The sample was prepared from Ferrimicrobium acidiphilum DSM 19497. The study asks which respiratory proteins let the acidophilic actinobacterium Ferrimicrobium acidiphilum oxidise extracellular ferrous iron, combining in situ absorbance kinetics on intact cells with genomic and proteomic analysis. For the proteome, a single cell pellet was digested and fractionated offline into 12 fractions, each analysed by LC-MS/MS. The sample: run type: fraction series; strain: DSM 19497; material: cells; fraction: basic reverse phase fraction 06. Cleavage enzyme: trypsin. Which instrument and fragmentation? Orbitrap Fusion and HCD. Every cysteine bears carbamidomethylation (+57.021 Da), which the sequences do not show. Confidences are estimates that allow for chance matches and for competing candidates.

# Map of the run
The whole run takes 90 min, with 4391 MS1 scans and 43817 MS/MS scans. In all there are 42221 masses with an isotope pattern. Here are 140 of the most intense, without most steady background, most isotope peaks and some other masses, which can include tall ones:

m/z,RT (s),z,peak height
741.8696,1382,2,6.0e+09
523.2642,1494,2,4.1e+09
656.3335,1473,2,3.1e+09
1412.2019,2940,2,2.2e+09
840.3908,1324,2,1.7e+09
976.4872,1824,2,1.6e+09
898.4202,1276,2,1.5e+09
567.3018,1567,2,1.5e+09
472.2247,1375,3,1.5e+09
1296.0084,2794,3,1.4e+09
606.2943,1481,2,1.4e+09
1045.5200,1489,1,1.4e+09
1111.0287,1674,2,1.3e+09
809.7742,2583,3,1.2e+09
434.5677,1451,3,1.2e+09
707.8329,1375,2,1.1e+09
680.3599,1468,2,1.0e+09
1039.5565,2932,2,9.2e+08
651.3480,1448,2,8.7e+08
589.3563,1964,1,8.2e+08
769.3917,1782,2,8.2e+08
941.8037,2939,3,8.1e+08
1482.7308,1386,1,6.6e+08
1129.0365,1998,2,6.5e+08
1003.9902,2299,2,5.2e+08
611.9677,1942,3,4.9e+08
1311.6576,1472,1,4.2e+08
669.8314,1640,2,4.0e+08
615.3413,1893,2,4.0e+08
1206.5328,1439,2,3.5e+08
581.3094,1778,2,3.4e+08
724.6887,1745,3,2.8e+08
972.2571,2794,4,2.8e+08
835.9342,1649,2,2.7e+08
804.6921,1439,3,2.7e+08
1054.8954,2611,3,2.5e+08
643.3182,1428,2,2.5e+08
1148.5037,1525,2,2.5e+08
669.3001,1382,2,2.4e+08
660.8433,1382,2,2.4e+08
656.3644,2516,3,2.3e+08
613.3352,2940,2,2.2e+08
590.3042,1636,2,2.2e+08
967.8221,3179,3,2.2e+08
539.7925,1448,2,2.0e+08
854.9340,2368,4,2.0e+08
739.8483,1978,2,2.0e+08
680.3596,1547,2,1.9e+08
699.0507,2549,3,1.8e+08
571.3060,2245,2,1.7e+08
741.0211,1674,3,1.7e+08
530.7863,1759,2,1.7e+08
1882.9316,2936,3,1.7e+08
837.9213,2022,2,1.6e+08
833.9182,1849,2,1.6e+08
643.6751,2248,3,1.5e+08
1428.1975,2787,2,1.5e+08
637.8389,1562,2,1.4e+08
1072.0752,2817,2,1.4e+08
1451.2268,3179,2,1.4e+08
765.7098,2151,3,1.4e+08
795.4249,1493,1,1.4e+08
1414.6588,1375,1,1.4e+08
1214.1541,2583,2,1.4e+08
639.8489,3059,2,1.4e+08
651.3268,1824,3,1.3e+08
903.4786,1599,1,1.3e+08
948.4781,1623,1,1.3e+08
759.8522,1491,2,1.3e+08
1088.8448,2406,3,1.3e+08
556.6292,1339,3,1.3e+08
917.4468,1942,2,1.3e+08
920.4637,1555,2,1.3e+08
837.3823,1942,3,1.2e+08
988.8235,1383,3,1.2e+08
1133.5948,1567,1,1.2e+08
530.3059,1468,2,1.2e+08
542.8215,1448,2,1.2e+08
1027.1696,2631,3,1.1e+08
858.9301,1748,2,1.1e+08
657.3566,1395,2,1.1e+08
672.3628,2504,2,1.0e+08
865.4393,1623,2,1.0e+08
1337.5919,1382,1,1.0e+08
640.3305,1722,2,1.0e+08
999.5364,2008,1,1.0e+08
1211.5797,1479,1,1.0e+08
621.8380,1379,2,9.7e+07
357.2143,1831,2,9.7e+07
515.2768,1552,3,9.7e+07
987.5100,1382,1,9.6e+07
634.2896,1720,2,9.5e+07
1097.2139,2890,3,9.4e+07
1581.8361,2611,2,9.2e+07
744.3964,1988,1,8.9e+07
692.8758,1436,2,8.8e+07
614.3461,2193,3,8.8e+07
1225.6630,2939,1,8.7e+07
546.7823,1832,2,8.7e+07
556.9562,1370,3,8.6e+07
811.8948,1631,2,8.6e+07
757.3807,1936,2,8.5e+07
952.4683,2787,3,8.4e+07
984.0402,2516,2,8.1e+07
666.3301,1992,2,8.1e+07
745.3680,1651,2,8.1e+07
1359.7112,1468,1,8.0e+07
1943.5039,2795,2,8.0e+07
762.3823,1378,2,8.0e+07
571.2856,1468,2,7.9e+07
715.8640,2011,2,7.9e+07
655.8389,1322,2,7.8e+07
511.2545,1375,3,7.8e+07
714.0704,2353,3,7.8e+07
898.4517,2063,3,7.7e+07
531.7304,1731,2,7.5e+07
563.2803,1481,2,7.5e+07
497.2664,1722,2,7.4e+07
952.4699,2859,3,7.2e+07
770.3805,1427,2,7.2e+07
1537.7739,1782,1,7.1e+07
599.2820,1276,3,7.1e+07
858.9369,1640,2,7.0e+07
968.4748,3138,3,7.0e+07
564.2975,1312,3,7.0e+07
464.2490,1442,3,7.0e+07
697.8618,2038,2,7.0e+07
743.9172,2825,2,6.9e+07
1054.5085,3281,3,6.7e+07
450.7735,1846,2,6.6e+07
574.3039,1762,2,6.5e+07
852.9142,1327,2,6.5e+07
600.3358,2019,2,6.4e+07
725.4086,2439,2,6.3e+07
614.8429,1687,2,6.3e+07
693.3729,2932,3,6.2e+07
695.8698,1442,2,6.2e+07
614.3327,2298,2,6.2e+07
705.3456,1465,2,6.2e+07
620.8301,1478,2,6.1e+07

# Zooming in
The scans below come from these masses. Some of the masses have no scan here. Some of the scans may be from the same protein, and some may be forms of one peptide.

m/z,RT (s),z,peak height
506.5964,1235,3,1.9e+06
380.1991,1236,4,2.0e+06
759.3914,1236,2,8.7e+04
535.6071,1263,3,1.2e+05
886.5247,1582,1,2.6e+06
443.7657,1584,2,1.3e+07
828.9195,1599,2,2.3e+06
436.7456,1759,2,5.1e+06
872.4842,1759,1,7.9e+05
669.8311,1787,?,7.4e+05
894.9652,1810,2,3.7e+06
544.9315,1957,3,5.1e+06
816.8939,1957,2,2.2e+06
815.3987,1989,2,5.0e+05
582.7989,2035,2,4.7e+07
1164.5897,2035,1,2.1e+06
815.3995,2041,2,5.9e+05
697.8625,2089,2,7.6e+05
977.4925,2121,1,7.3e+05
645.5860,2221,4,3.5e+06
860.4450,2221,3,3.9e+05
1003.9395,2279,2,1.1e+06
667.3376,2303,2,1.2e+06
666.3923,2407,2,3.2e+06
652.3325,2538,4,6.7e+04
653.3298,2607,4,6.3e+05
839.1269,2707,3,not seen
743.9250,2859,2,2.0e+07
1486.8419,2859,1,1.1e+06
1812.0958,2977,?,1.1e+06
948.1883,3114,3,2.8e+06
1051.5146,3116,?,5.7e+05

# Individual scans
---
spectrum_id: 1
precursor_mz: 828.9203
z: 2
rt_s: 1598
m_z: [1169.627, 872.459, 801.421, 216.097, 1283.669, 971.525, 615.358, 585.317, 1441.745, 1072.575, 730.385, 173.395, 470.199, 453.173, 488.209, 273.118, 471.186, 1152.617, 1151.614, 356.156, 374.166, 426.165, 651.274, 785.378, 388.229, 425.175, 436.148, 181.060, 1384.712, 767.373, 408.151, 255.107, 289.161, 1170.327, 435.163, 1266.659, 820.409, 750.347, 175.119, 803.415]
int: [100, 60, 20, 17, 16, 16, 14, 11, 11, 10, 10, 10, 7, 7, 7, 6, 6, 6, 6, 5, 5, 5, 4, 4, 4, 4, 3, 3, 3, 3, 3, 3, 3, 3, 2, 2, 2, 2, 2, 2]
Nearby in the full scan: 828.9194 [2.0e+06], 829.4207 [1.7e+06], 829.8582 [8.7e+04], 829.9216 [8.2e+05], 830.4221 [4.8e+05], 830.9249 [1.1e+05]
Putative IDs:
* SQGTNPTVAADNLVNR: very high, 99%
Source protein: Lipoprotein LpqB (FEAC_15560, A0A0D8FWJ0)
Matched peaks: 175.119 y1; 216.097 b2; 255.107 b3-H2O; 273.118 b3; 289.161 y2; 356.156 b4-H2O; 374.166 b4; 388.229 y3; 470.199 b5-H2O; 471.186 b5-NH3; 488.209 b5; 585.317 y11²⁺; 615.358 y5; 730.385 y6; 767.373 b8-H2O; 785.378 b8; 801.421 y7; 820.409 precursor-NH3²⁺; 872.459 y8; 971.525 y9; 1072.575 y10; 1151.614 y11-H2O; 1152.617 y11-H2O isotope; 1169.627 y11; 1283.669 y12; 1384.712 y13; 1441.745 y14

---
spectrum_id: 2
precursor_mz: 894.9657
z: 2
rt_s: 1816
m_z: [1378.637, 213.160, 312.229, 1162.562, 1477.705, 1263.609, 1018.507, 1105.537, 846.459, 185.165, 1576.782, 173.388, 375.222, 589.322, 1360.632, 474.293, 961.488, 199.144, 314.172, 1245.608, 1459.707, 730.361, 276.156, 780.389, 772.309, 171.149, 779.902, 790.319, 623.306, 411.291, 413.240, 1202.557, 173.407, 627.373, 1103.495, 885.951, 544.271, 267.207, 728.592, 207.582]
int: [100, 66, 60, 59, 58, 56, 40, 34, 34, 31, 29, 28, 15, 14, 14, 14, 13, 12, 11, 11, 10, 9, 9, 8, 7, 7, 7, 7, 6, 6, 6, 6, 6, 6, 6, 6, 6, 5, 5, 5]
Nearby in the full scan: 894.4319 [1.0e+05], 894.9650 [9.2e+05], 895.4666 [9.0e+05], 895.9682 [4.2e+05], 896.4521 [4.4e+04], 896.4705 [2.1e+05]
Putative IDs:
* IVVVDTGSGDGTVDVVEK: very high, 99%
Source protein: SPBc2 prophage-derived glycosyltransferase SunS (sunS1, A0A0D8FWE2)
Matched peaks: 171.149 internal VV-CO; 185.165 a2; 199.144 internal VV; 213.160 b2; 276.156 y2; 312.229 b3; 314.172 internal VVD; 375.222 y3; 413.240 internal VVVD; 474.293 y4; 544.271 y11-H2O²⁺; 589.322 y5; 623.306 y13-H2O²⁺; 627.373 b6; 846.459 y8; 961.488 y9; 1018.507 y10; 1105.537 y11; 1162.562 y12; 1245.608 y13-H2O; 1263.609 y13; 1360.632 y14-H2O; 1378.637 y14; 1459.707 y15-H2O; 1477.705 y15; 1576.782 y16

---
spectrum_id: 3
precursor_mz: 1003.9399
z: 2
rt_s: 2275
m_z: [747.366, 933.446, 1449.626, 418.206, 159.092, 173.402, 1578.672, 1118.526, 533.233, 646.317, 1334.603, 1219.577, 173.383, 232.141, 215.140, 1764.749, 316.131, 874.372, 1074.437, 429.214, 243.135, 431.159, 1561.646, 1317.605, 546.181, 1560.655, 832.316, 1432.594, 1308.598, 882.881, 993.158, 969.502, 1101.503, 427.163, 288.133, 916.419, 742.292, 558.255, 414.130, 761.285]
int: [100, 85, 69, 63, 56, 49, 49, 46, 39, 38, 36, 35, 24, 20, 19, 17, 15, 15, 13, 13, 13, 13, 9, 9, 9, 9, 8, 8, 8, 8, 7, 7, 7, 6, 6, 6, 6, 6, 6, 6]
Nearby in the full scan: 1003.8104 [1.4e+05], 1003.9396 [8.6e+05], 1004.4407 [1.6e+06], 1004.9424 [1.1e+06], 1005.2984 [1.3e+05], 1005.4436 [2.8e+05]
Putative IDs:
* LEWEDDTNAWTLDGEGR: very high, 99%
Source protein: Polyphosphate kinase (ppk, A0A0D8FYC9)
Matched peaks: 159.092 Imm-W; 215.140 a2; 232.141 y2; 243.135 b2; 288.133 internal WT; 316.131 internal EW; 418.206 y4; 429.214 b3; 431.159 internal WED; 533.233 y5; 546.181 internal WEDD; 558.255 b4; 646.317 y6; 747.366 y7; 874.372 y15-NH3²⁺; 882.881 y15²⁺; 916.419 y8-NH3; 933.446 y8; 1074.437 b9; 1101.503 y10-NH3; 1118.526 y10; 1219.577 y11; 1334.603 y12; 1432.594 y13-NH3; 1449.626 y13; 1560.655 y14-H2O; 1561.646 y14-NH3; 1578.672 y14; 1764.749 y15

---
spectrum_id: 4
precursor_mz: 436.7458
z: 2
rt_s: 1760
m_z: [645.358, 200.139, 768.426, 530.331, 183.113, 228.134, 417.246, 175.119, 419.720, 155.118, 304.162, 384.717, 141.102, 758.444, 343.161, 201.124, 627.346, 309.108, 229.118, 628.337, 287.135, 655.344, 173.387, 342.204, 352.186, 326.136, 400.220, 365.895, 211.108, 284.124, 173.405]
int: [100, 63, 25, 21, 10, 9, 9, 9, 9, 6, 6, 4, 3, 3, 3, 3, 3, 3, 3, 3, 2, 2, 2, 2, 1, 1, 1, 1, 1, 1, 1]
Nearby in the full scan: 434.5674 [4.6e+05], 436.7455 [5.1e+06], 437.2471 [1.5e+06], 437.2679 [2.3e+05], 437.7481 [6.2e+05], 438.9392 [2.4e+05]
Putative IDs:
* NIDLLER: very high, 99%
Source protein: SPBc2 prophage-derived glycosyltransferase SunS (sunS1, A0A0D8FWE2)
Matched peaks: 175.119 y1; 200.139 a2; 201.124 internal ID-CO; 211.108 b2-NH3; 228.134 b2; 229.118 internal ID; 287.135 y2-NH3; 304.162 y2; 326.136 b3-NH3; 342.204 internal IDL; 343.161 b3; 400.220 y3-NH3; 417.246 y3; 530.331 y4; 627.346 y5-H2O; 628.337 y5-NH3; 645.358 y5; 758.444 y6

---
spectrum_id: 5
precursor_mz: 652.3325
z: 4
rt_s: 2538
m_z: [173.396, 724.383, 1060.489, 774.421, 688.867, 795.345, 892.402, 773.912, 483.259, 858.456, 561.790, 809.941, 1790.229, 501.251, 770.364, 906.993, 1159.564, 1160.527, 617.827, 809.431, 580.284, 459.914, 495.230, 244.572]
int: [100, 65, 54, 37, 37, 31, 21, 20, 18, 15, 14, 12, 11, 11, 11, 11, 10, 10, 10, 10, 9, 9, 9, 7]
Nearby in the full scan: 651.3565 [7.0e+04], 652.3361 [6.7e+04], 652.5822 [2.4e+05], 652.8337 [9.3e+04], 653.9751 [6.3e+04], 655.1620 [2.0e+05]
Putative IDs:
* [Gln->pyro-Glu]-QFNGVHEPPAVAAALHTLSHWNAR: high, 90%
Source protein: Acyl-homoserine lactone acylase QuiP (quiP, A0A0D8FX35)
Matched peaks: 483.259 y13³⁺; 495.230 b9²⁺; 580.284 b11²⁺; 617.827 y10²⁺; 688.867 y12²⁺; 724.383 y13²⁺; 770.364 y6; 773.912 y14²⁺; 774.421 y14²⁺ isotope; 795.345 b7; 809.431 y15²⁺; 892.402 b8; 1060.489 b10; 1159.564 b11

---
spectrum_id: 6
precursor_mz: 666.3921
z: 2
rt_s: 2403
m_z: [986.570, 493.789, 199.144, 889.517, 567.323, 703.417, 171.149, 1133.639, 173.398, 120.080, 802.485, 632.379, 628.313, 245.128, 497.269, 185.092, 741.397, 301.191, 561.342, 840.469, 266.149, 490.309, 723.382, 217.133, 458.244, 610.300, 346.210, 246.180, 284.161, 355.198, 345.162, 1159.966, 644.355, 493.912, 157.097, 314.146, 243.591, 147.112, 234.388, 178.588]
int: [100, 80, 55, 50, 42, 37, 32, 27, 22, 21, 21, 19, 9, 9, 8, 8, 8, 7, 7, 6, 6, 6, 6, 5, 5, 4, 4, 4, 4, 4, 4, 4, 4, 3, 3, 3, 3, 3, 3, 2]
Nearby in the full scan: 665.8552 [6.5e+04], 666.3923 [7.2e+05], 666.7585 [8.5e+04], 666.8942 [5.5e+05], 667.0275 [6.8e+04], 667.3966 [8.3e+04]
Putative IDs:
* VVFPSVAAAMIVK: very high, 99%
Source protein: SPBc2 prophage-derived glycosyltransferase SunS (sunS1, A0A0D8FWE2)
Matched peaks: 120.080 Imm-F; 147.112 y1; 157.097 internal PS-CO; 171.149 a2; 185.092 internal PS; 199.144 b2; 217.133 internal FP-CO; 245.128 internal FP; 246.180 y2; 266.149 internal PSV-H2O; 284.161 internal PSV; 345.162 internal AAAM; 346.210 b3; 355.198 internal PSVA; 490.309 y4; 493.789 y10²⁺; 497.269 internal PSVAAA; 561.342 y5; 567.323 y11²⁺; 632.379 y6; 703.417 y7; 802.485 y8; 889.517 y9; 986.570 y10; 1133.639 y11

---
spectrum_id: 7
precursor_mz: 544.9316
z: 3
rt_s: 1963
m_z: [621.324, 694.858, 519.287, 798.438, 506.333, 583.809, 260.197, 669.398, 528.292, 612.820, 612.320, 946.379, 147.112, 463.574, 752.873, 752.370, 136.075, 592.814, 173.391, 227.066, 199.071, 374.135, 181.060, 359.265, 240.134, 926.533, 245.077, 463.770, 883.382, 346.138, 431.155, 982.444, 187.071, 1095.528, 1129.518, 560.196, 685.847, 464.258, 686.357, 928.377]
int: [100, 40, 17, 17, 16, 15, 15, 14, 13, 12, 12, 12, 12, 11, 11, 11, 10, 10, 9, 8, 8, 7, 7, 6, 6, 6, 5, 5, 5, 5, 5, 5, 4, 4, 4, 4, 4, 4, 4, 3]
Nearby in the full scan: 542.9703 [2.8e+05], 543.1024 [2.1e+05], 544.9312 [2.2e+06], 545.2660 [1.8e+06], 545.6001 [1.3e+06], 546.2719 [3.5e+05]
Putative IDs:
* EDFGEEKEYFVLK: very high, 99%
Source protein: RNA polymerase-binding transcription factor CarD (carD, A0A0D8FXJ4)
Matched peaks: 136.075 Imm-Y; 147.112 y1; 187.071 internal GE; 227.066 b2-H2O; 245.077 b2; 260.197 y2; 359.265 y3; 374.135 b3-H2O; 431.155 b4-H2O; 463.574 y11³⁺; 463.770 y7²⁺; 506.333 y4; 519.287 y8-H2O²⁺; 528.292 y8²⁺; 560.196 b5-H2O; 583.809 y9-H2O²⁺; 592.814 y9²⁺; 612.320 y10-H2O²⁺; 612.820 y10-H2O²⁺ isotope; 621.324 y10²⁺; 669.398 y5; 685.847 y11-H2O²⁺; 694.858 y11²⁺; 752.370 y12²⁺; 752.873 y12²⁺ isotope; 798.438 y6; 926.533 y7; 946.379 b8-H2O

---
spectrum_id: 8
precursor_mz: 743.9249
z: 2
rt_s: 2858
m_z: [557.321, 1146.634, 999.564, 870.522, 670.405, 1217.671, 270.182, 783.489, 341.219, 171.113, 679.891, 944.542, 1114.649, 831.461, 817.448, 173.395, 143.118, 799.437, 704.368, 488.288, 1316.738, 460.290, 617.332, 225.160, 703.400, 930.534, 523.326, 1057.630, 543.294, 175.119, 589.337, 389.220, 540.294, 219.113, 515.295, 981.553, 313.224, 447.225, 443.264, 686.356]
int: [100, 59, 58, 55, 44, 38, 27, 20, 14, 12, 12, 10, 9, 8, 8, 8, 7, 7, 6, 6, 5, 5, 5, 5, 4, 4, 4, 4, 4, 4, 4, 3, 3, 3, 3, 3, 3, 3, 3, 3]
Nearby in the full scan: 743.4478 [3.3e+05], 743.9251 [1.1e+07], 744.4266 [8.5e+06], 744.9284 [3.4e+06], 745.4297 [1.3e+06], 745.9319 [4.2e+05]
Putative IDs:
* GIVAFESLIPVWR: very high, 99%
Source protein: SPBc2 prophage-derived glycosyltransferase SunS (sunS1, A0A0D8FWE2)
Matched peaks: 143.118 a2; 171.113 b2; 175.119 y1; 219.113 internal AF; 270.182 b3; 313.224 a4; 341.219 b4; 447.225 internal VAFE; 460.290 a5; 488.288 b5; 540.294 y4-NH3; 557.321 y4; 589.337 a6; 617.332 b6; 670.405 y5; 686.356 b7-H2O; 704.368 b7; 783.489 y6; 799.437 b8-H2O; 817.448 b8; 870.522 y7; 930.534 b9; 981.553 y8-H2O; 999.564 y8; 1146.634 y9; 1217.671 y10; 1316.738 y11
Probably mixed in: AGPFGLLQSLADGIK [z=2] - 543.294 b6; 703.400 y7; 831.461 y8; 944.542 y9; 1057.630 y10; 1114.649 y11

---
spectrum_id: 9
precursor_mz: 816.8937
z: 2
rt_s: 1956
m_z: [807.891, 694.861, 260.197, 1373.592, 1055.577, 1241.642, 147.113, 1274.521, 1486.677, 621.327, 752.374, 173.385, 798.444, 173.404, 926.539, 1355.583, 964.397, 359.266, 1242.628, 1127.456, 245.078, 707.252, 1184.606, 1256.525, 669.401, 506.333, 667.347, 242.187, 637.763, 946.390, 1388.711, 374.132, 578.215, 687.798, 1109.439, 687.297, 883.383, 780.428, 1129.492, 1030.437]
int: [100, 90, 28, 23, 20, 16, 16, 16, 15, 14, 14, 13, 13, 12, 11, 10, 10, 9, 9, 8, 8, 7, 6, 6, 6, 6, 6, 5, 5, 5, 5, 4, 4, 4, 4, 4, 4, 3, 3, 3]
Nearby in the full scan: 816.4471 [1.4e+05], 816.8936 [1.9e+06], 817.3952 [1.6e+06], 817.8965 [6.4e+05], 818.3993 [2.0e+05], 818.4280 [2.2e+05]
The same neutral mass as scan 7, in a different charge state and at about the same time. The peaks in common include scan 7's y3, y4, y5, y6, y7, y10²⁺, y11²⁺ and y12²⁺.
Putative IDs:
* EDFGEEKEYFVLK: very high, 99%
Source protein: RNA polymerase-binding transcription factor CarD (carD, A0A0D8FXJ4)
Matched peaks: 147.113 y1; 242.187 y2-H2O; 245.078 b2; 260.197 y2; 359.266 y3; 374.132 b3-H2O; 506.333 y4; 578.215 b5; 621.327 y10²⁺; 637.763 b10²⁺; 669.401 y5; 687.297 b11²⁺; 687.798 b11²⁺ isotope; 694.861 y11²⁺; 707.252 b6; 752.374 y12²⁺; 780.428 y6-H2O; 798.444 y6; 807.891 precursor-H2O²⁺; 926.539 y7; 946.390 b8-H2O; 964.397 b8; 1055.577 y8; 1109.439 b9-H2O; 1127.456 b9; 1241.642 y10; 1256.525 b10-H2O; 1274.521 b10; 1355.583 b11-H2O; 1373.592 b11; 1388.711 y11; 1486.677 b12

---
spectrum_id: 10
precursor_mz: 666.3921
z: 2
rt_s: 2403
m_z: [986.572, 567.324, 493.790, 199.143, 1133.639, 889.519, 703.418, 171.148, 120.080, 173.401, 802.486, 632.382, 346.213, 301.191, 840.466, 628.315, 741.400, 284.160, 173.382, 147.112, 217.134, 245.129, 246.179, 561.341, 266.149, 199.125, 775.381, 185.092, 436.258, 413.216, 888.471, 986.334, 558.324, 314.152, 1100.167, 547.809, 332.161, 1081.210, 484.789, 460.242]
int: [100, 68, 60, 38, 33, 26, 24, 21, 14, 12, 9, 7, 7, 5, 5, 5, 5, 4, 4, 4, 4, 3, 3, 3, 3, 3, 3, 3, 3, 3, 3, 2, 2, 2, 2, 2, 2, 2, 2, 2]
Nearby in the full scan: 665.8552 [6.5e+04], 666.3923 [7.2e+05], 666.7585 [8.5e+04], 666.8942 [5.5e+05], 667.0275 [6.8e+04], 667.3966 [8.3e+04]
The same precursor as scan 6 and at about the same time. The peaks in common include scan 6's y6, y7, y8, y9, y10, y10²⁺, y11 and y11²⁺.
Putative IDs:
* VVFPSVAAAMIVK: very high, 99%
Source protein: SPBc2 prophage-derived glycosyltransferase SunS (sunS1, A0A0D8FWE2)
Matched peaks: 120.080 Imm-F; 147.112 y1; 171.148 a2; 185.092 internal PS; 199.143 b2; 217.134 internal FP-CO; 245.129 internal FP; 246.179 y2; 266.149 internal PSV-H2O; 284.160 internal PSV; 314.152 internal FPS-H2O; 332.161 internal FPS; 346.213 b3; 436.258 y9-H2O²⁺; 484.789 y10-H2O²⁺; 493.790 y10²⁺; 561.341 y5; 567.324 y11²⁺; 632.382 y6; 703.418 y7; 802.486 y8; 889.519 y9; 986.572 y10; 1133.639 y11

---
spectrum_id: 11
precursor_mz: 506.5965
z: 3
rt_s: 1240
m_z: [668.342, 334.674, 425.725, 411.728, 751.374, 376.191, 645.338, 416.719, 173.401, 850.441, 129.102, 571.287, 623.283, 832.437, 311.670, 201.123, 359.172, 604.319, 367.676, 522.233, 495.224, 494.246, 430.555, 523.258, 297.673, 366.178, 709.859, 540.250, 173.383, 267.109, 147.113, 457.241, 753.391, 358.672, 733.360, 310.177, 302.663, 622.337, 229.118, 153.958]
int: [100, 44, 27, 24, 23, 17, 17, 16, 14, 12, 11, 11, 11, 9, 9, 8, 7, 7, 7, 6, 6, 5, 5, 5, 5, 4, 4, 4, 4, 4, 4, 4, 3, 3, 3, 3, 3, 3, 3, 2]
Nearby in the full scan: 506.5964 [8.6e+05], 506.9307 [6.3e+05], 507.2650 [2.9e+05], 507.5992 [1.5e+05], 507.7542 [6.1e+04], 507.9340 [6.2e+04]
Putative IDs:
* VEHEQKVPGGFYK: very high, 99%
Source protein: Cytochrome c oxidase subunit 1 (ctaD1, A0A0D8FWS3)
Matched peaks: 129.102 y1-H2O; 147.113 y1; 201.123 a2; 229.118 b2; 267.109 internal EH; 310.177 y2; 334.674 y6²⁺; 359.172 internal PGGF; 366.178 b3; 367.676 b6-NH3²⁺; 376.191 b6²⁺; 416.719 b7-H2O²⁺; 425.725 b7²⁺; 457.241 y3; 494.246 b9-NH3²⁺; 495.224 b4; 522.233 internal PGGFY; 571.287 y5; 623.283 b5; 645.338 y11²⁺; 668.342 y6; 709.859 y12²⁺; 733.360 b6-H2O; 751.374 b6; 832.437 b7-H2O; 850.441 b7

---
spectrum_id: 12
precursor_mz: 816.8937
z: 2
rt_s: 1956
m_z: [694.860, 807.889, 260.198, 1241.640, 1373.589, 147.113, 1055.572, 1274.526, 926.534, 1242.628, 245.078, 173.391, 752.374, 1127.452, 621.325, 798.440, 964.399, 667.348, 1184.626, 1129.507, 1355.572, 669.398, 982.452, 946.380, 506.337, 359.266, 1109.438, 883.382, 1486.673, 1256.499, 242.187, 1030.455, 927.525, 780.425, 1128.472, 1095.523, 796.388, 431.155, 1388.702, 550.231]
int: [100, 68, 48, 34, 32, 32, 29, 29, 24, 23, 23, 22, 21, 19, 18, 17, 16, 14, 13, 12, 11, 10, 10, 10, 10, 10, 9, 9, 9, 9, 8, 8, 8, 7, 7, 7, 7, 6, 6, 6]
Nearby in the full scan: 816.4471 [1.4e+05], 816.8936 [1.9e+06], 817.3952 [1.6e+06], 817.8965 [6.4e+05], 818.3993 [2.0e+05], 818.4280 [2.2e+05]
The same precursor as scan 9 and at about the same time. Recurring here: scan 9's y6, y7, y8, y10, y10²⁺, y11, y11²⁺ and y12²⁺.
Putative IDs:
* EDFGEEKEYFVLK: very high, 99%
Source protein: RNA polymerase-binding transcription factor CarD (carD, A0A0D8FXJ4)
Matched peaks: 147.113 y1; 242.187 y2-H2O; 245.078 b2; 260.198 y2; 359.266 y3; 431.155 b4-H2O; 506.337 y4; 621.325 y10²⁺; 669.398 y5; 694.860 y11²⁺; 752.374 y12²⁺; 780.425 y6-H2O; 798.440 y6; 807.889 precursor-H2O²⁺; 926.534 y7; 946.380 b8-H2O; 964.399 b8; 1055.572 y8; 1109.438 b9-H2O; 1127.452 b9; 1184.626 y9; 1241.640 y10; 1256.499 b10-H2O; 1274.526 b10; 1355.572 b11-H2O; 1373.589 b11; 1388.702 y11; 1486.673 b12

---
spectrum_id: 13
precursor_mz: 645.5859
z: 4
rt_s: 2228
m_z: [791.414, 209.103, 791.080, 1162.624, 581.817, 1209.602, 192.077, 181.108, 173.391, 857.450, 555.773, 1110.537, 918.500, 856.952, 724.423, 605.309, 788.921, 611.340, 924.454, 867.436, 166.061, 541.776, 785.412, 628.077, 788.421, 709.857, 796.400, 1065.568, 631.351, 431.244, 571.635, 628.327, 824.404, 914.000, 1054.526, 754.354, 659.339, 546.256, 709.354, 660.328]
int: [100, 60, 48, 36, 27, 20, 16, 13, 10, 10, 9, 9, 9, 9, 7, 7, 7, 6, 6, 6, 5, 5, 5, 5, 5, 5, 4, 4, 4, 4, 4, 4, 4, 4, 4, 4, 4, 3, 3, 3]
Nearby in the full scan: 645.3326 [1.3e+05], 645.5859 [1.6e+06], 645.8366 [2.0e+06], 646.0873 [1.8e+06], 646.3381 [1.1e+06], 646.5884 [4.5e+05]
Putative IDs:
* AHPGDYLLHGAWVPFGHITYTVK: very high, 99%
Source protein: Acyl-homoserine lactone acylase QuiP (quiP, A0A0D8FX35)
Matched peaks: 181.108 a2; 209.103 b2; 431.244 y7²⁺; 546.256 internal PGDYL; 571.635 y15³⁺; 581.817 y10²⁺; 611.340 y5; 631.351 y11²⁺; 659.339 internal PGDYLL; 709.354 b13²⁺; 709.857 b13²⁺ isotope; 724.423 y6; 754.354 b7; 788.421 y14²⁺; 788.921 y14²⁺ isotope; 791.080 y21³⁺; 791.414 y21³⁺ isotope; 856.952 y15²⁺; 857.450 y15²⁺ isotope; 867.436 b8; 918.500 y8; 1065.568 y9; 1162.624 y10

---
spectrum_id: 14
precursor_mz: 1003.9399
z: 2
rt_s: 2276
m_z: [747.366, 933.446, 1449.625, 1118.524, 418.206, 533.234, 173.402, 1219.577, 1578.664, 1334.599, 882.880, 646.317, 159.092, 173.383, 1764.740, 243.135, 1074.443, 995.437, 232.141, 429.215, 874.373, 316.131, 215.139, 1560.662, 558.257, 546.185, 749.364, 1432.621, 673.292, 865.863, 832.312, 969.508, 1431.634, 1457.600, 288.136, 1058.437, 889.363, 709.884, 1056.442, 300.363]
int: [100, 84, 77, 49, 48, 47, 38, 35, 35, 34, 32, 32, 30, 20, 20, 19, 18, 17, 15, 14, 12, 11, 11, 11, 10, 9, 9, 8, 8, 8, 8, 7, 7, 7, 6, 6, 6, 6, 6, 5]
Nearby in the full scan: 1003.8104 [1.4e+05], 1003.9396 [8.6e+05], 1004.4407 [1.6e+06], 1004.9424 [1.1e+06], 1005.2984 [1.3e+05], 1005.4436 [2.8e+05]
The same precursor as scan 3 and at about the same time. Shared peaks include that scan's y8, y10, y11, y12, y13, y14, y15 and y15²⁺.
Putative IDs:
* LEWEDDTNAWTLDGEGR: very high, 99%
Source protein: Polyphosphate kinase (ppk, A0A0D8FYC9)
Matched peaks: 159.092 Imm-W; 215.139 a2; 232.141 y2; 243.135 b2; 288.136 internal WT; 316.131 internal EW; 418.206 y4; 429.215 b3; 533.234 y5; 546.185 internal WEDD; 558.257 b4; 646.317 y6; 673.292 b5; 747.366 y7; 874.373 y15-NH3²⁺; 882.880 y15²⁺; 889.363 b7; 933.446 y8; 995.437 precursor-NH3²⁺; 1074.443 b9; 1118.524 y10; 1219.577 y11; 1334.599 y12; 1449.625 y13; 1560.662 y14-H2O; 1578.664 y14; 1764.740 y15

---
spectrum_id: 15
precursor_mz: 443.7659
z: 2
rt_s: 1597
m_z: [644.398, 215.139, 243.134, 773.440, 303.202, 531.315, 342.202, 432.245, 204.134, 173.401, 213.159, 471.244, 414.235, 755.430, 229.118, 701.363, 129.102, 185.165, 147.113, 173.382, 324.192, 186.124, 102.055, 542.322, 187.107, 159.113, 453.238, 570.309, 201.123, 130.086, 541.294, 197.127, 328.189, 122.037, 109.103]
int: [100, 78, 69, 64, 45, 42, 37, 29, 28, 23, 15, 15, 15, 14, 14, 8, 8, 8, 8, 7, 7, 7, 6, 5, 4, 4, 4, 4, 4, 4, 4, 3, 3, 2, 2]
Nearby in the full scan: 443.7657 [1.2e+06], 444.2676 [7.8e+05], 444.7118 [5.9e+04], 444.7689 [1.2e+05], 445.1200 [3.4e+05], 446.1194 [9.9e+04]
Putative IDs:
* LEIDKVGI: very high, 98%
Source protein: Uncharacterized protein (FEAC_23160, A0A0D8FRL7)
Matched peaks: 102.055 Imm-E; 201.123 internal ID-CO; 215.139 a2; 229.118 internal ID; 243.134 b2; 453.238 b4-H2O; 471.244 b4; 531.315 y5; 644.398 y6; 755.430 b7; 773.440 y7

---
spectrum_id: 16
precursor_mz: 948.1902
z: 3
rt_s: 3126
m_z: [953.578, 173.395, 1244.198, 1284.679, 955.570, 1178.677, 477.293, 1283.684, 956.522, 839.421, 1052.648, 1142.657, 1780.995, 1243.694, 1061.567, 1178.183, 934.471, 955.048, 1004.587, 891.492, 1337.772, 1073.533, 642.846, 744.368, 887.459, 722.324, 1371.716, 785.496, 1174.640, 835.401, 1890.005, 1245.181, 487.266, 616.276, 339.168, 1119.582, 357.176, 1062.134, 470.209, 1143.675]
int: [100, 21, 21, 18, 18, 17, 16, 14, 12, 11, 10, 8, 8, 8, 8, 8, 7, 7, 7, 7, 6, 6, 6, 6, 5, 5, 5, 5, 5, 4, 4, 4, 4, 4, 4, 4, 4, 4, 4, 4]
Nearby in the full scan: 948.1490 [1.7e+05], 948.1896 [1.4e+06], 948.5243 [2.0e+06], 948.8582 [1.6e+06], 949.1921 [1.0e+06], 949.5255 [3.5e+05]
Putative IDs:
* EAGVMAYLVKPFQAGDLVPAIELALAR: high, 90%
Source protein: Putative transcriptional regulatory protein pdtaR (pdtaR, A0A0D8FS13)
Matched peaks: 339.168 b4-H2O; 357.176 b4; 470.209 b5-H2O; 477.293 y9²⁺; 616.276 internal PFQAGD; 722.324 b7; 785.496 y7; 835.401 b8; 839.421 b16²⁺; 934.471 b9; 953.578 y9; 955.048 y18²⁺; 1004.587 y19²⁺; 1052.648 y10; 1142.657 y21²⁺; 1178.183 y22²⁺; 1178.677 y22²⁺ isotope; 1243.694 y23²⁺; 1244.198 y23²⁺ isotope; 1337.772 y13; 1780.995 y17

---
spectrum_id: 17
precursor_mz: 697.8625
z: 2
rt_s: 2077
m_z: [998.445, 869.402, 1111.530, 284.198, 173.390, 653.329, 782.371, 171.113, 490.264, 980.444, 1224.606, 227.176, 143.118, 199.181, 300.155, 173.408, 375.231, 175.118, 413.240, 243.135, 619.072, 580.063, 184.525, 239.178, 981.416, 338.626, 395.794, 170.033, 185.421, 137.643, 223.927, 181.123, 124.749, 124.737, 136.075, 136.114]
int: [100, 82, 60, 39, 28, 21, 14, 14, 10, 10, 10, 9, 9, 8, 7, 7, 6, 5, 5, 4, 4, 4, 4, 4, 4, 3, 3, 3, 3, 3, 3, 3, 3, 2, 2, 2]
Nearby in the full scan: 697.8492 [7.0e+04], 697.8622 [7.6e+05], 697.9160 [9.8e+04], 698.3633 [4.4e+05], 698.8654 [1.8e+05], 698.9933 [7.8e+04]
Putative IDs:
* GLLLESEYDTVR: very high, 99%
Source protein: SPBc2 prophage-derived glycosyltransferase SunS (sunS1, A0A0D8FWE2)
Matched peaks: 136.075 Imm-Y; 143.118 a2; 171.113 b2; 175.118 y1; 199.181 internal LL-CO; 227.176 internal LL; 243.135 internal LE; 284.198 b3; 375.231 y3; 490.264 y4; 653.329 y5; 782.371 y6; 869.402 y7; 980.444 y8-H2O; 981.416 y8-NH3; 998.445 y8; 1111.530 y9; 1224.606 y10

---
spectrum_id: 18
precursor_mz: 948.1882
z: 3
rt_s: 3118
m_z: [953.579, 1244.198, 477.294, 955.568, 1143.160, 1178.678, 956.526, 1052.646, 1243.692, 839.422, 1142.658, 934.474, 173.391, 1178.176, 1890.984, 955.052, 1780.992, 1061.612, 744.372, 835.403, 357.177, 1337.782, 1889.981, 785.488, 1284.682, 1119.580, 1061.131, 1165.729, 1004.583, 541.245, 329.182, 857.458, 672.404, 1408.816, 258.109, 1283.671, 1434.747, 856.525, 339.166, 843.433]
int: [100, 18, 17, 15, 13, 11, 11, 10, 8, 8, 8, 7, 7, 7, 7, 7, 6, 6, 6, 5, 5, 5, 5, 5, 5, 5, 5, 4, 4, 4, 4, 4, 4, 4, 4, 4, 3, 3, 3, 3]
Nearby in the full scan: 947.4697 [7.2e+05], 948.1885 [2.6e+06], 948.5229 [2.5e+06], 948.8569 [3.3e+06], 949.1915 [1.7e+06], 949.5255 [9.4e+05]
Same precursor as scan 16 and at about the same time. Recurring here: that scan's y10, y13, y17, y18²⁺, y19²⁺, y21²⁺, y22²⁺ and y23²⁺.
Putative IDs:
* EAGVMAYLVKPFQAGDLVPAIELALAR: very high, 99%
Source protein: Putative transcriptional regulatory protein pdtaR (pdtaR, A0A0D8FS13)
Matched peaks: 258.109 b3; 329.182 a4; 339.166 b4-H2O; 357.177 b4; 477.294 y9²⁺; 541.245 b6-H2O; 672.404 y6; 785.488 y7; 835.403 b8; 839.422 b16²⁺; 856.525 y8; 934.474 b9; 953.579 y9; 955.052 y18²⁺; 1004.583 y19²⁺; 1052.646 y10; 1061.131 y20²⁺; 1142.658 y21²⁺; 1143.160 y21²⁺ isotope; 1165.729 y11; 1178.176 y22²⁺; 1178.678 y22²⁺ isotope; 1243.692 y23²⁺; 1244.198 y23²⁺ isotope; 1337.782 y13; 1408.816 y14; 1434.747 b13; 1780.992 y17; 1889.981 b18; 1890.984 b18 isotope

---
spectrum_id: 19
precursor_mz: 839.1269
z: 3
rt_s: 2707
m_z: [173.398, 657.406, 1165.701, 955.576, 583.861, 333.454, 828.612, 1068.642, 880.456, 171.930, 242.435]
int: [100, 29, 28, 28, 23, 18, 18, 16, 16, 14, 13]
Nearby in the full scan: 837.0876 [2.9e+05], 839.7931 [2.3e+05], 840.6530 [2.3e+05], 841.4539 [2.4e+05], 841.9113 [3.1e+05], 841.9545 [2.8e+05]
Putative IDs:
* VTEHAGVDLSQVNPLAQVLAGLQR: low, 60%
Source protein: DNA-directed DNA polymerase (FEAC_14310, A0A0D8FV29), if the peptide is right
Matched peaks: 657.406 y6; 880.456 b17²⁺; 955.576 y9; 1068.642 y10; 1165.701 y11

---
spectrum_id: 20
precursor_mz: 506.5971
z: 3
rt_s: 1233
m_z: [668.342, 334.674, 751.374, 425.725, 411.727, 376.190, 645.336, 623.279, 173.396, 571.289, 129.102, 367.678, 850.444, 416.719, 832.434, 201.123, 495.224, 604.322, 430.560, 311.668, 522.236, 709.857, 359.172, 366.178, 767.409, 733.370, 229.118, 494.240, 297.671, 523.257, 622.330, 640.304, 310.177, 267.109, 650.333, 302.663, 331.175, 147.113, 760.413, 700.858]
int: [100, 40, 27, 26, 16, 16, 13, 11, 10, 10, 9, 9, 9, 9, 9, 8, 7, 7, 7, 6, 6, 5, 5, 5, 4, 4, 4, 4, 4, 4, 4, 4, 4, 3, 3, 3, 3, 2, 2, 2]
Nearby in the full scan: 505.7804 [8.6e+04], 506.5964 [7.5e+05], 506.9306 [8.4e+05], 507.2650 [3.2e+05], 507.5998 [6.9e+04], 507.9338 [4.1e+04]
Same precursor as scan 11 and at about the same time. The peaks in common include scan 11's b7²⁺, y1, y2, y5, y6, y6²⁺, y11²⁺ and y12²⁺.
Putative IDs:
* VEHEQKVPGGFYK: very high, 99%
Source protein: Cytochrome c oxidase subunit 1 (ctaD1, A0A0D8FWS3)
Matched peaks: 129.102 y1-H2O; 147.113 y1; 201.123 a2; 229.118 b2; 267.109 internal EH; 310.177 y2; 334.674 y6²⁺; 359.172 internal PGGF; 366.178 b3; 367.678 b6-NH3²⁺; 376.190 b6²⁺; 416.719 b7-H2O²⁺; 425.725 b7²⁺; 430.560 y11³⁺; 495.224 b4; 522.236 internal PGGFY; 571.289 y5; 623.279 b5; 645.336 y11²⁺; 668.342 y6; 700.858 y12-H2O²⁺; 709.857 y12²⁺; 733.370 b6-H2O; 751.374 b6; 767.409 y7; 832.434 b7-H2O; 850.444 b7

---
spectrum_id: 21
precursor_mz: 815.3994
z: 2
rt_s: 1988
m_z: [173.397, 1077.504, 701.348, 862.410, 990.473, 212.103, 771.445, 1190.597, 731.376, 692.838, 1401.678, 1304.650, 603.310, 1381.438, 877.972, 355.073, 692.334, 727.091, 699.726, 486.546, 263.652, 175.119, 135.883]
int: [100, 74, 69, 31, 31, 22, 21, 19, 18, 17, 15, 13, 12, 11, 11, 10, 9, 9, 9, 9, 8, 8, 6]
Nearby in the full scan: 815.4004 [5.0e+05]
Putative IDs:
* IDPNLSQMQAQ[Deamidated]IDR: high, 85%
* IDPNLSQMQ[Deamidated]AQIDR: very low, 5%
Source protein: SPBc2 prophage-derived glycosyltransferase SunS (sunS1, A0A0D8FWE2)
Matched peaks, assuming the first: 175.119 y1; 212.103 internal PN; 603.310 y5; 692.334 y12-H2O²⁺; 692.838 y12-NH3²⁺; 701.348 y12²⁺; 731.376 y6; 862.410 y7; 990.473 y8; 1077.504 y9; 1190.597 y10; 1304.650 y11; 1401.678 y12

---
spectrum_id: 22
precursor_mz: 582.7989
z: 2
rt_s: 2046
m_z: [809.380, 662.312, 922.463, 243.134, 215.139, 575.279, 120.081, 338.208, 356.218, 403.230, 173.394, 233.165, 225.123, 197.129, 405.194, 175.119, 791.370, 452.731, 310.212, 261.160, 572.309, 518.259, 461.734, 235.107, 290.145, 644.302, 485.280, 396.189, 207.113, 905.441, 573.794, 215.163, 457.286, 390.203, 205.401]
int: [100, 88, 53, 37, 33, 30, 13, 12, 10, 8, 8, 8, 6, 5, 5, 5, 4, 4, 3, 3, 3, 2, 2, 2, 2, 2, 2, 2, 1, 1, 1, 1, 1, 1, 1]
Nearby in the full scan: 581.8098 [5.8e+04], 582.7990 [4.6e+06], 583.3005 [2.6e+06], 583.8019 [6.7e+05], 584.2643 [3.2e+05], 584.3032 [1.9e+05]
Putative IDs:
* ELLFSGDIDR: very high, 99%
Source protein: SPBc2 prophage-derived glycosyltransferase SunS (sunS1, A0A0D8FWE2)
Matched peaks: 120.081 Imm-F; 175.119 y1; 207.113 internal FS-CO; 215.139 a2; 225.123 b2-H2O; 233.165 internal LF-CO; 235.107 internal FS; 243.134 b2; 261.160 internal LF; 290.145 y2; 338.208 b3-H2O; 356.218 b3; 396.189 y7-H2O²⁺; 403.230 y3; 405.194 y7²⁺; 452.731 y8-H2O²⁺; 461.734 y8²⁺; 485.280 b4-H2O; 518.259 y4; 572.309 b5-H2O; 573.794 precursor-H2O²⁺; 575.279 y5; 644.302 y6-H2O; 662.312 y6; 791.370 y7-H2O; 809.380 y7; 905.441 y8-NH3; 922.463 y8

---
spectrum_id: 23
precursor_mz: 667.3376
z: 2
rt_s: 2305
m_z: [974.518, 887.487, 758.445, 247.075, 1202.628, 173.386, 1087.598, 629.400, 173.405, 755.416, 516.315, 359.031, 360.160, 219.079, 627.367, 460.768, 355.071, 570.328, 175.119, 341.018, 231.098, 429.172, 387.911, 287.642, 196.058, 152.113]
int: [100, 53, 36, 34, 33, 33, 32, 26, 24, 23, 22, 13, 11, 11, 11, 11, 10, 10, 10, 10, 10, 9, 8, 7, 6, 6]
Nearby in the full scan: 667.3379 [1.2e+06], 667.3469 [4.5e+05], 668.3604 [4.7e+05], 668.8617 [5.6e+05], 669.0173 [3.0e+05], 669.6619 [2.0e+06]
Putative IDs:
* MN[Deamidated]LSEELEVIR: very high, 99%
Source protein: SPBc2 prophage-derived glycosyltransferase SunS (sunS1, A0A0D8FWE2)
Matched peaks: 175.119 y1; 219.079 a2; 247.075 b2; 360.160 b3; 516.315 y4; 629.400 y5; 758.445 y6; 887.487 y7; 974.518 y8; 1087.598 y9; 1202.628 y10

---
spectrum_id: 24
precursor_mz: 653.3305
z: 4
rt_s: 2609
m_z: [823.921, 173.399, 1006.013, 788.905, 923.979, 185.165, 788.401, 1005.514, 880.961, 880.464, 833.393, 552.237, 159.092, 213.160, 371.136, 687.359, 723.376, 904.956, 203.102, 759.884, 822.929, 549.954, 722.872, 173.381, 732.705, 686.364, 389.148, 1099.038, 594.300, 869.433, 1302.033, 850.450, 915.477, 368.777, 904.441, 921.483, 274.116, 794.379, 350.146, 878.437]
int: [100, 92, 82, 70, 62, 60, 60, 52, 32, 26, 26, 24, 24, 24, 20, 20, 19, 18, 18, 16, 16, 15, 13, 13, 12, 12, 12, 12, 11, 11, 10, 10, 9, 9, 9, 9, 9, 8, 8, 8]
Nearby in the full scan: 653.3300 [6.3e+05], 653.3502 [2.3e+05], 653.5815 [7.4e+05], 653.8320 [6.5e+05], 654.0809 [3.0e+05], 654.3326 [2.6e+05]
Putative IDs:
* LVDSWYSLAGFALHEAGLKPHDPS: very high, 99%
Source protein: DSBA-like thioredoxin domain protein (FEAC_13840, A0A0D8FX86)
Matched peaks: 159.092 Imm-W; 185.165 a2; 203.102 y2; 213.160 b2; 350.146 internal PHD; 371.136 internal DSW-H2O; 389.148 internal DSW; 552.237 y5; 594.300 y11²⁺; 686.364 y13²⁺; 732.705 y20³⁺; 759.884 y14²⁺; 788.401 y15²⁺; 788.905 y15²⁺ isotope; 823.921 y16²⁺; 833.393 b7-H2O; 850.450 y8; 880.464 y17²⁺; 880.961 y17²⁺ isotope; 904.441 y9-NH3; 915.477 y18-NH3²⁺; 921.483 y9; 923.979 y18²⁺; 1005.514 y19²⁺; 1006.013 y19²⁺ isotope

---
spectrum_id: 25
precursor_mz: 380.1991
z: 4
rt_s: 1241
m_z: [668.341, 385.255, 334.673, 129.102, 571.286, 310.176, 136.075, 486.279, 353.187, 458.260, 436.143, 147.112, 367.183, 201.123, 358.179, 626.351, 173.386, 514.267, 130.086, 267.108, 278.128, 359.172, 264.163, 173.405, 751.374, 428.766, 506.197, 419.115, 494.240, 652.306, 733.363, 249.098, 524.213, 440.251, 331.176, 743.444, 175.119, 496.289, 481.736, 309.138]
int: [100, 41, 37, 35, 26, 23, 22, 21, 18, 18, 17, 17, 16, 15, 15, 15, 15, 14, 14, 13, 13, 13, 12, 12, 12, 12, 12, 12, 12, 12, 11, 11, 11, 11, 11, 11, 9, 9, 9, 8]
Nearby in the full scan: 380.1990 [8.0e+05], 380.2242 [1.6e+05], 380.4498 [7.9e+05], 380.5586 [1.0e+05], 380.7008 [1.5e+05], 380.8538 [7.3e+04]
The same neutral mass as scan 11, at another charge and at about the same time. Recurring here: scan 11's b6, y1, y2, y5, y6 and y6²⁺.
Putative IDs:
* VEHEQKVPGGFYK: very high, 99%
Source protein: Cytochrome c oxidase subunit 1 (ctaD1, A0A0D8FWS3)
Matched peaks: 129.102 y1-H2O; 130.086 y1-NH3; 136.075 Imm-Y; 147.112 y1; 201.123 a2; 249.098 internal EH-H2O; 267.108 internal EH; 310.176 y2; 334.673 y6²⁺; 359.172 internal PGGF; 367.183 b6-H2O²⁺; 514.267 y4; 524.213 internal EHEQ; 571.286 y5; 668.341 y6; 733.363 b6-H2O; 751.374 b6

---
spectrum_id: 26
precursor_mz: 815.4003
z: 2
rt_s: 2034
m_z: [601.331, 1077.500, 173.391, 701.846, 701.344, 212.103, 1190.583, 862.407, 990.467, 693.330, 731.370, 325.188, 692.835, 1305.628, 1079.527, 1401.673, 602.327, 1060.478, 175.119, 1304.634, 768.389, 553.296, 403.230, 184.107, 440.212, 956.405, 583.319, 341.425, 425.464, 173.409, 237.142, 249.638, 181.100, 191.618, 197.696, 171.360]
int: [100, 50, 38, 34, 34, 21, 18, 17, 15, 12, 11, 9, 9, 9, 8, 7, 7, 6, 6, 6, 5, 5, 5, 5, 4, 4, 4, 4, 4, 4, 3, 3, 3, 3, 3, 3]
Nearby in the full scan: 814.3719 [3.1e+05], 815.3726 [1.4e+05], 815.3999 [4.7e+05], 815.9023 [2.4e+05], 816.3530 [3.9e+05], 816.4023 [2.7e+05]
Same precursor as scan 21. A modification may sit on another residue here, which would move the fragments between the two sites. Shared peaks include that scan's y6, y7, y8, y9, y10, y11, y12 and y12²⁺.
Putative IDs:
* IDPNLSQMQ[Deamidated]AQIDR: high, 95%
Source protein: SPBc2 prophage-derived glycosyltransferase SunS (sunS1, A0A0D8FWE2)
Matched peaks: 175.119 y1; 184.107 internal PN-CO; 212.103 internal PN; 325.188 internal PNL; 403.230 y3; 440.212 b4; 553.296 b5; 602.327 y5; 692.835 y12-NH3²⁺; 701.344 y12²⁺; 701.846 y12²⁺ isotope; 731.370 y6; 768.389 b7; 862.407 y7; 990.467 y8; 1060.478 y9-NH3; 1077.500 y9; 1190.583 y10; 1304.634 y11; 1305.628 y11 isotope; 1401.673 y12

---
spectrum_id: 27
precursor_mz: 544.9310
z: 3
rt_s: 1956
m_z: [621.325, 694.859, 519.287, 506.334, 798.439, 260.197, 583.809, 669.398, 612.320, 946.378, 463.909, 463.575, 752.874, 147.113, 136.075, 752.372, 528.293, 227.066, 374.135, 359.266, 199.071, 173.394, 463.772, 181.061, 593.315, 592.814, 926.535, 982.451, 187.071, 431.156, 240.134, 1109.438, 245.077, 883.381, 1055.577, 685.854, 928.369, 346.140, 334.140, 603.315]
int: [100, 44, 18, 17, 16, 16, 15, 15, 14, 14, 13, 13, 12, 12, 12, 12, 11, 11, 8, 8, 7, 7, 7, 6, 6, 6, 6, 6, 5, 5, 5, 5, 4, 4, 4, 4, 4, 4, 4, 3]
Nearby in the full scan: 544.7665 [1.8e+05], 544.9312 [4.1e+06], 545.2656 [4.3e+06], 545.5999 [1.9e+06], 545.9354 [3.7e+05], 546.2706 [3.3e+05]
Same neutral mass as scan 9, at another charge and at about the same time. The peaks in common include that scan's y4, y5, y6, y7, y8, y10²⁺, y11²⁺ and y12²⁺.
Putative IDs:
* EDFGEEKEYFVLK: very high, 99%
Source protein: RNA polymerase-binding transcription factor CarD (carD, A0A0D8FXJ4)
Matched peaks: 136.075 Imm-Y; 147.113 y1; 187.071 internal GE; 227.066 b2-H2O; 245.077 b2; 260.197 y2; 334.140 internal FGE; 359.266 y3; 374.135 b3-H2O; 431.156 b4-H2O; 463.575 y11³⁺; 463.772 y7²⁺; 463.909 y11³⁺ isotope; 506.334 y4; 519.287 y8-H2O²⁺; 528.293 y8²⁺; 583.809 y9-H2O²⁺; 592.814 y9²⁺; 593.315 y9²⁺ isotope; 612.320 y10-H2O²⁺; 621.325 y10²⁺; 669.398 y5; 685.854 y11-H2O²⁺; 694.859 y11²⁺; 752.372 y12²⁺; 752.874 y12²⁺ isotope; 798.439 y6; 926.535 y7; 946.378 b8-H2O; 1055.577 y8; 1109.438 b9-H2O

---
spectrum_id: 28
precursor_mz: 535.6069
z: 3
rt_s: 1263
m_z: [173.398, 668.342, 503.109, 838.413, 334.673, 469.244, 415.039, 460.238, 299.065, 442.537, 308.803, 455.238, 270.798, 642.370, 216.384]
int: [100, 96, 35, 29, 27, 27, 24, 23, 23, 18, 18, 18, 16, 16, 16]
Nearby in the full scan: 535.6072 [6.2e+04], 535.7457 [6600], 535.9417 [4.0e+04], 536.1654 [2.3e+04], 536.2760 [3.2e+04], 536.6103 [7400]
Relative to scan 20, the neutral mass is about 87.03 Da heavier. The peaks in common include scan 20's y6 and y6²⁺. Moved by the same mass, divided by the ion's charge: scan 20's b6 to 838.413 (b7 here), b7²⁺ to 469.244 (b8²⁺ here).
Putative IDs:
* SVEHEQKVPGGFYK: low, 60%
Source protein: Cytochrome c oxidase subunit 1 (ctaD1, A0A0D8FWS3), if the peptide is right
Matched peaks: 334.673 y6²⁺; 460.238 b8-H2O²⁺; 469.244 b8²⁺; 668.342 y6; 838.413 b7

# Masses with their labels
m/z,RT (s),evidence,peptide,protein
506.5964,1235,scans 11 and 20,VEHEQKVPGGFYK,ctaD1
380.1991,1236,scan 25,VEHEQKVPGGFYK,ctaD1
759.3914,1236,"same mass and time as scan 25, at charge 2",VEHEQKVPGGFYK,ctaD1
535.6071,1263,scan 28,SVEHEQKVPGGFYK (uncertain),"ctaD1, if the peptide is right"
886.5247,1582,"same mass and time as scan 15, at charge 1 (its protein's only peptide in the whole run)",LEIDKVGI,Uncharacterized protein (A0A0D8FRL7) (rests on one peptide)
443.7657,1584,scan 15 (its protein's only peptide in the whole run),LEIDKVGI,Uncharacterized protein (A0A0D8FRL7) (rests on one peptide)
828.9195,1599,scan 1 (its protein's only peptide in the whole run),SQGTNPTVAADNLVNR,Lipoprotein LpqB (A0A0D8FWJ0) (rests on one peptide)
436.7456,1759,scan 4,NIDLLER,sunS1
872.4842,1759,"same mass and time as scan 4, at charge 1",NIDLLER,sunS1
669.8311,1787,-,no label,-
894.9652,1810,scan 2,IVVVDTGSGDGTVDVVEK,sunS1
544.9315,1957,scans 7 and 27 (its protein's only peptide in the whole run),EDFGEEKEYFVLK,carD (rests on one peptide)
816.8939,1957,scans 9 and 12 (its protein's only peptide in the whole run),EDFGEEKEYFVLK,carD (rests on one peptide)
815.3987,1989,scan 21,IDPNLSQMQAQ[Deamidated]IDR (site uncertain),sunS1
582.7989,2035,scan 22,ELLFSGDIDR,sunS1
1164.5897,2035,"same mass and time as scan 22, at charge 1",ELLFSGDIDR,sunS1
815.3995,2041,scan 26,IDPNLSQMQ[Deamidated]AQIDR,sunS1
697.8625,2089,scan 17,GLLLESEYDTVR,sunS1
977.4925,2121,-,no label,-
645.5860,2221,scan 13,AHPGDYLLHGAWVPFGHITYTVK,quiP
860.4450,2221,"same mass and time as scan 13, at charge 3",AHPGDYLLHGAWVPFGHITYTVK,quiP
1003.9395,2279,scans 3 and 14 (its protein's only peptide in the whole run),LEWEDDTNAWTLDGEGR,ppk (rests on one peptide)
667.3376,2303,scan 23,MN[Deamidated]LSEELEVIR,sunS1
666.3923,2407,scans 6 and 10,VVFPSVAAAMIVK,sunS1
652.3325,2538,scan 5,[Gln->pyro-Glu]-QFNGVHEPPAVAAALHTLSHWNAR,quiP
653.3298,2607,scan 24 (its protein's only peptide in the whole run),LVDSWYSLAGFALHEAGLKPHDPS,DSBA-like thioredoxin domain protein (A0A0D8FX86) (rests on one peptide)
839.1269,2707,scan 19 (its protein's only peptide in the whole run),VTEHAGVDLSQVNPLAQVLAGLQR (uncertain),"DNA-directed DNA polymerase (A0A0D8FV29), if the peptide is right (rests on one peptide)"
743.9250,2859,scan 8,GIVAFESLIPVWR,sunS1
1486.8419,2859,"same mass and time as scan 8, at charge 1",GIVAFESLIPVWR,sunS1
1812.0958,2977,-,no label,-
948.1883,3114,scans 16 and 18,EAGVMAYLVKPFQAGDLVPAIELALAR,pdtaR
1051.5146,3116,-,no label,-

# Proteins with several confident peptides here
- Scans 2, 4, 6, 8, 10, 17, 21, 22, 23 and 26: 8 peptides of SPBc2 prophage-derived glycosyltransferase SunS (sunS1, A0A0D8FWE2). These scans cover residues 1-23, 98-110, 130-147, 289-295, 313-322, 415-427 and 455-468 of its 498 residues.
- Scans 5 and 13: 2 peptides of Acyl-homoserine lactone acylase QuiP (quiP, A0A0D8FX35). These scans cover residues 371-393 and 588-611 of its 821 residues.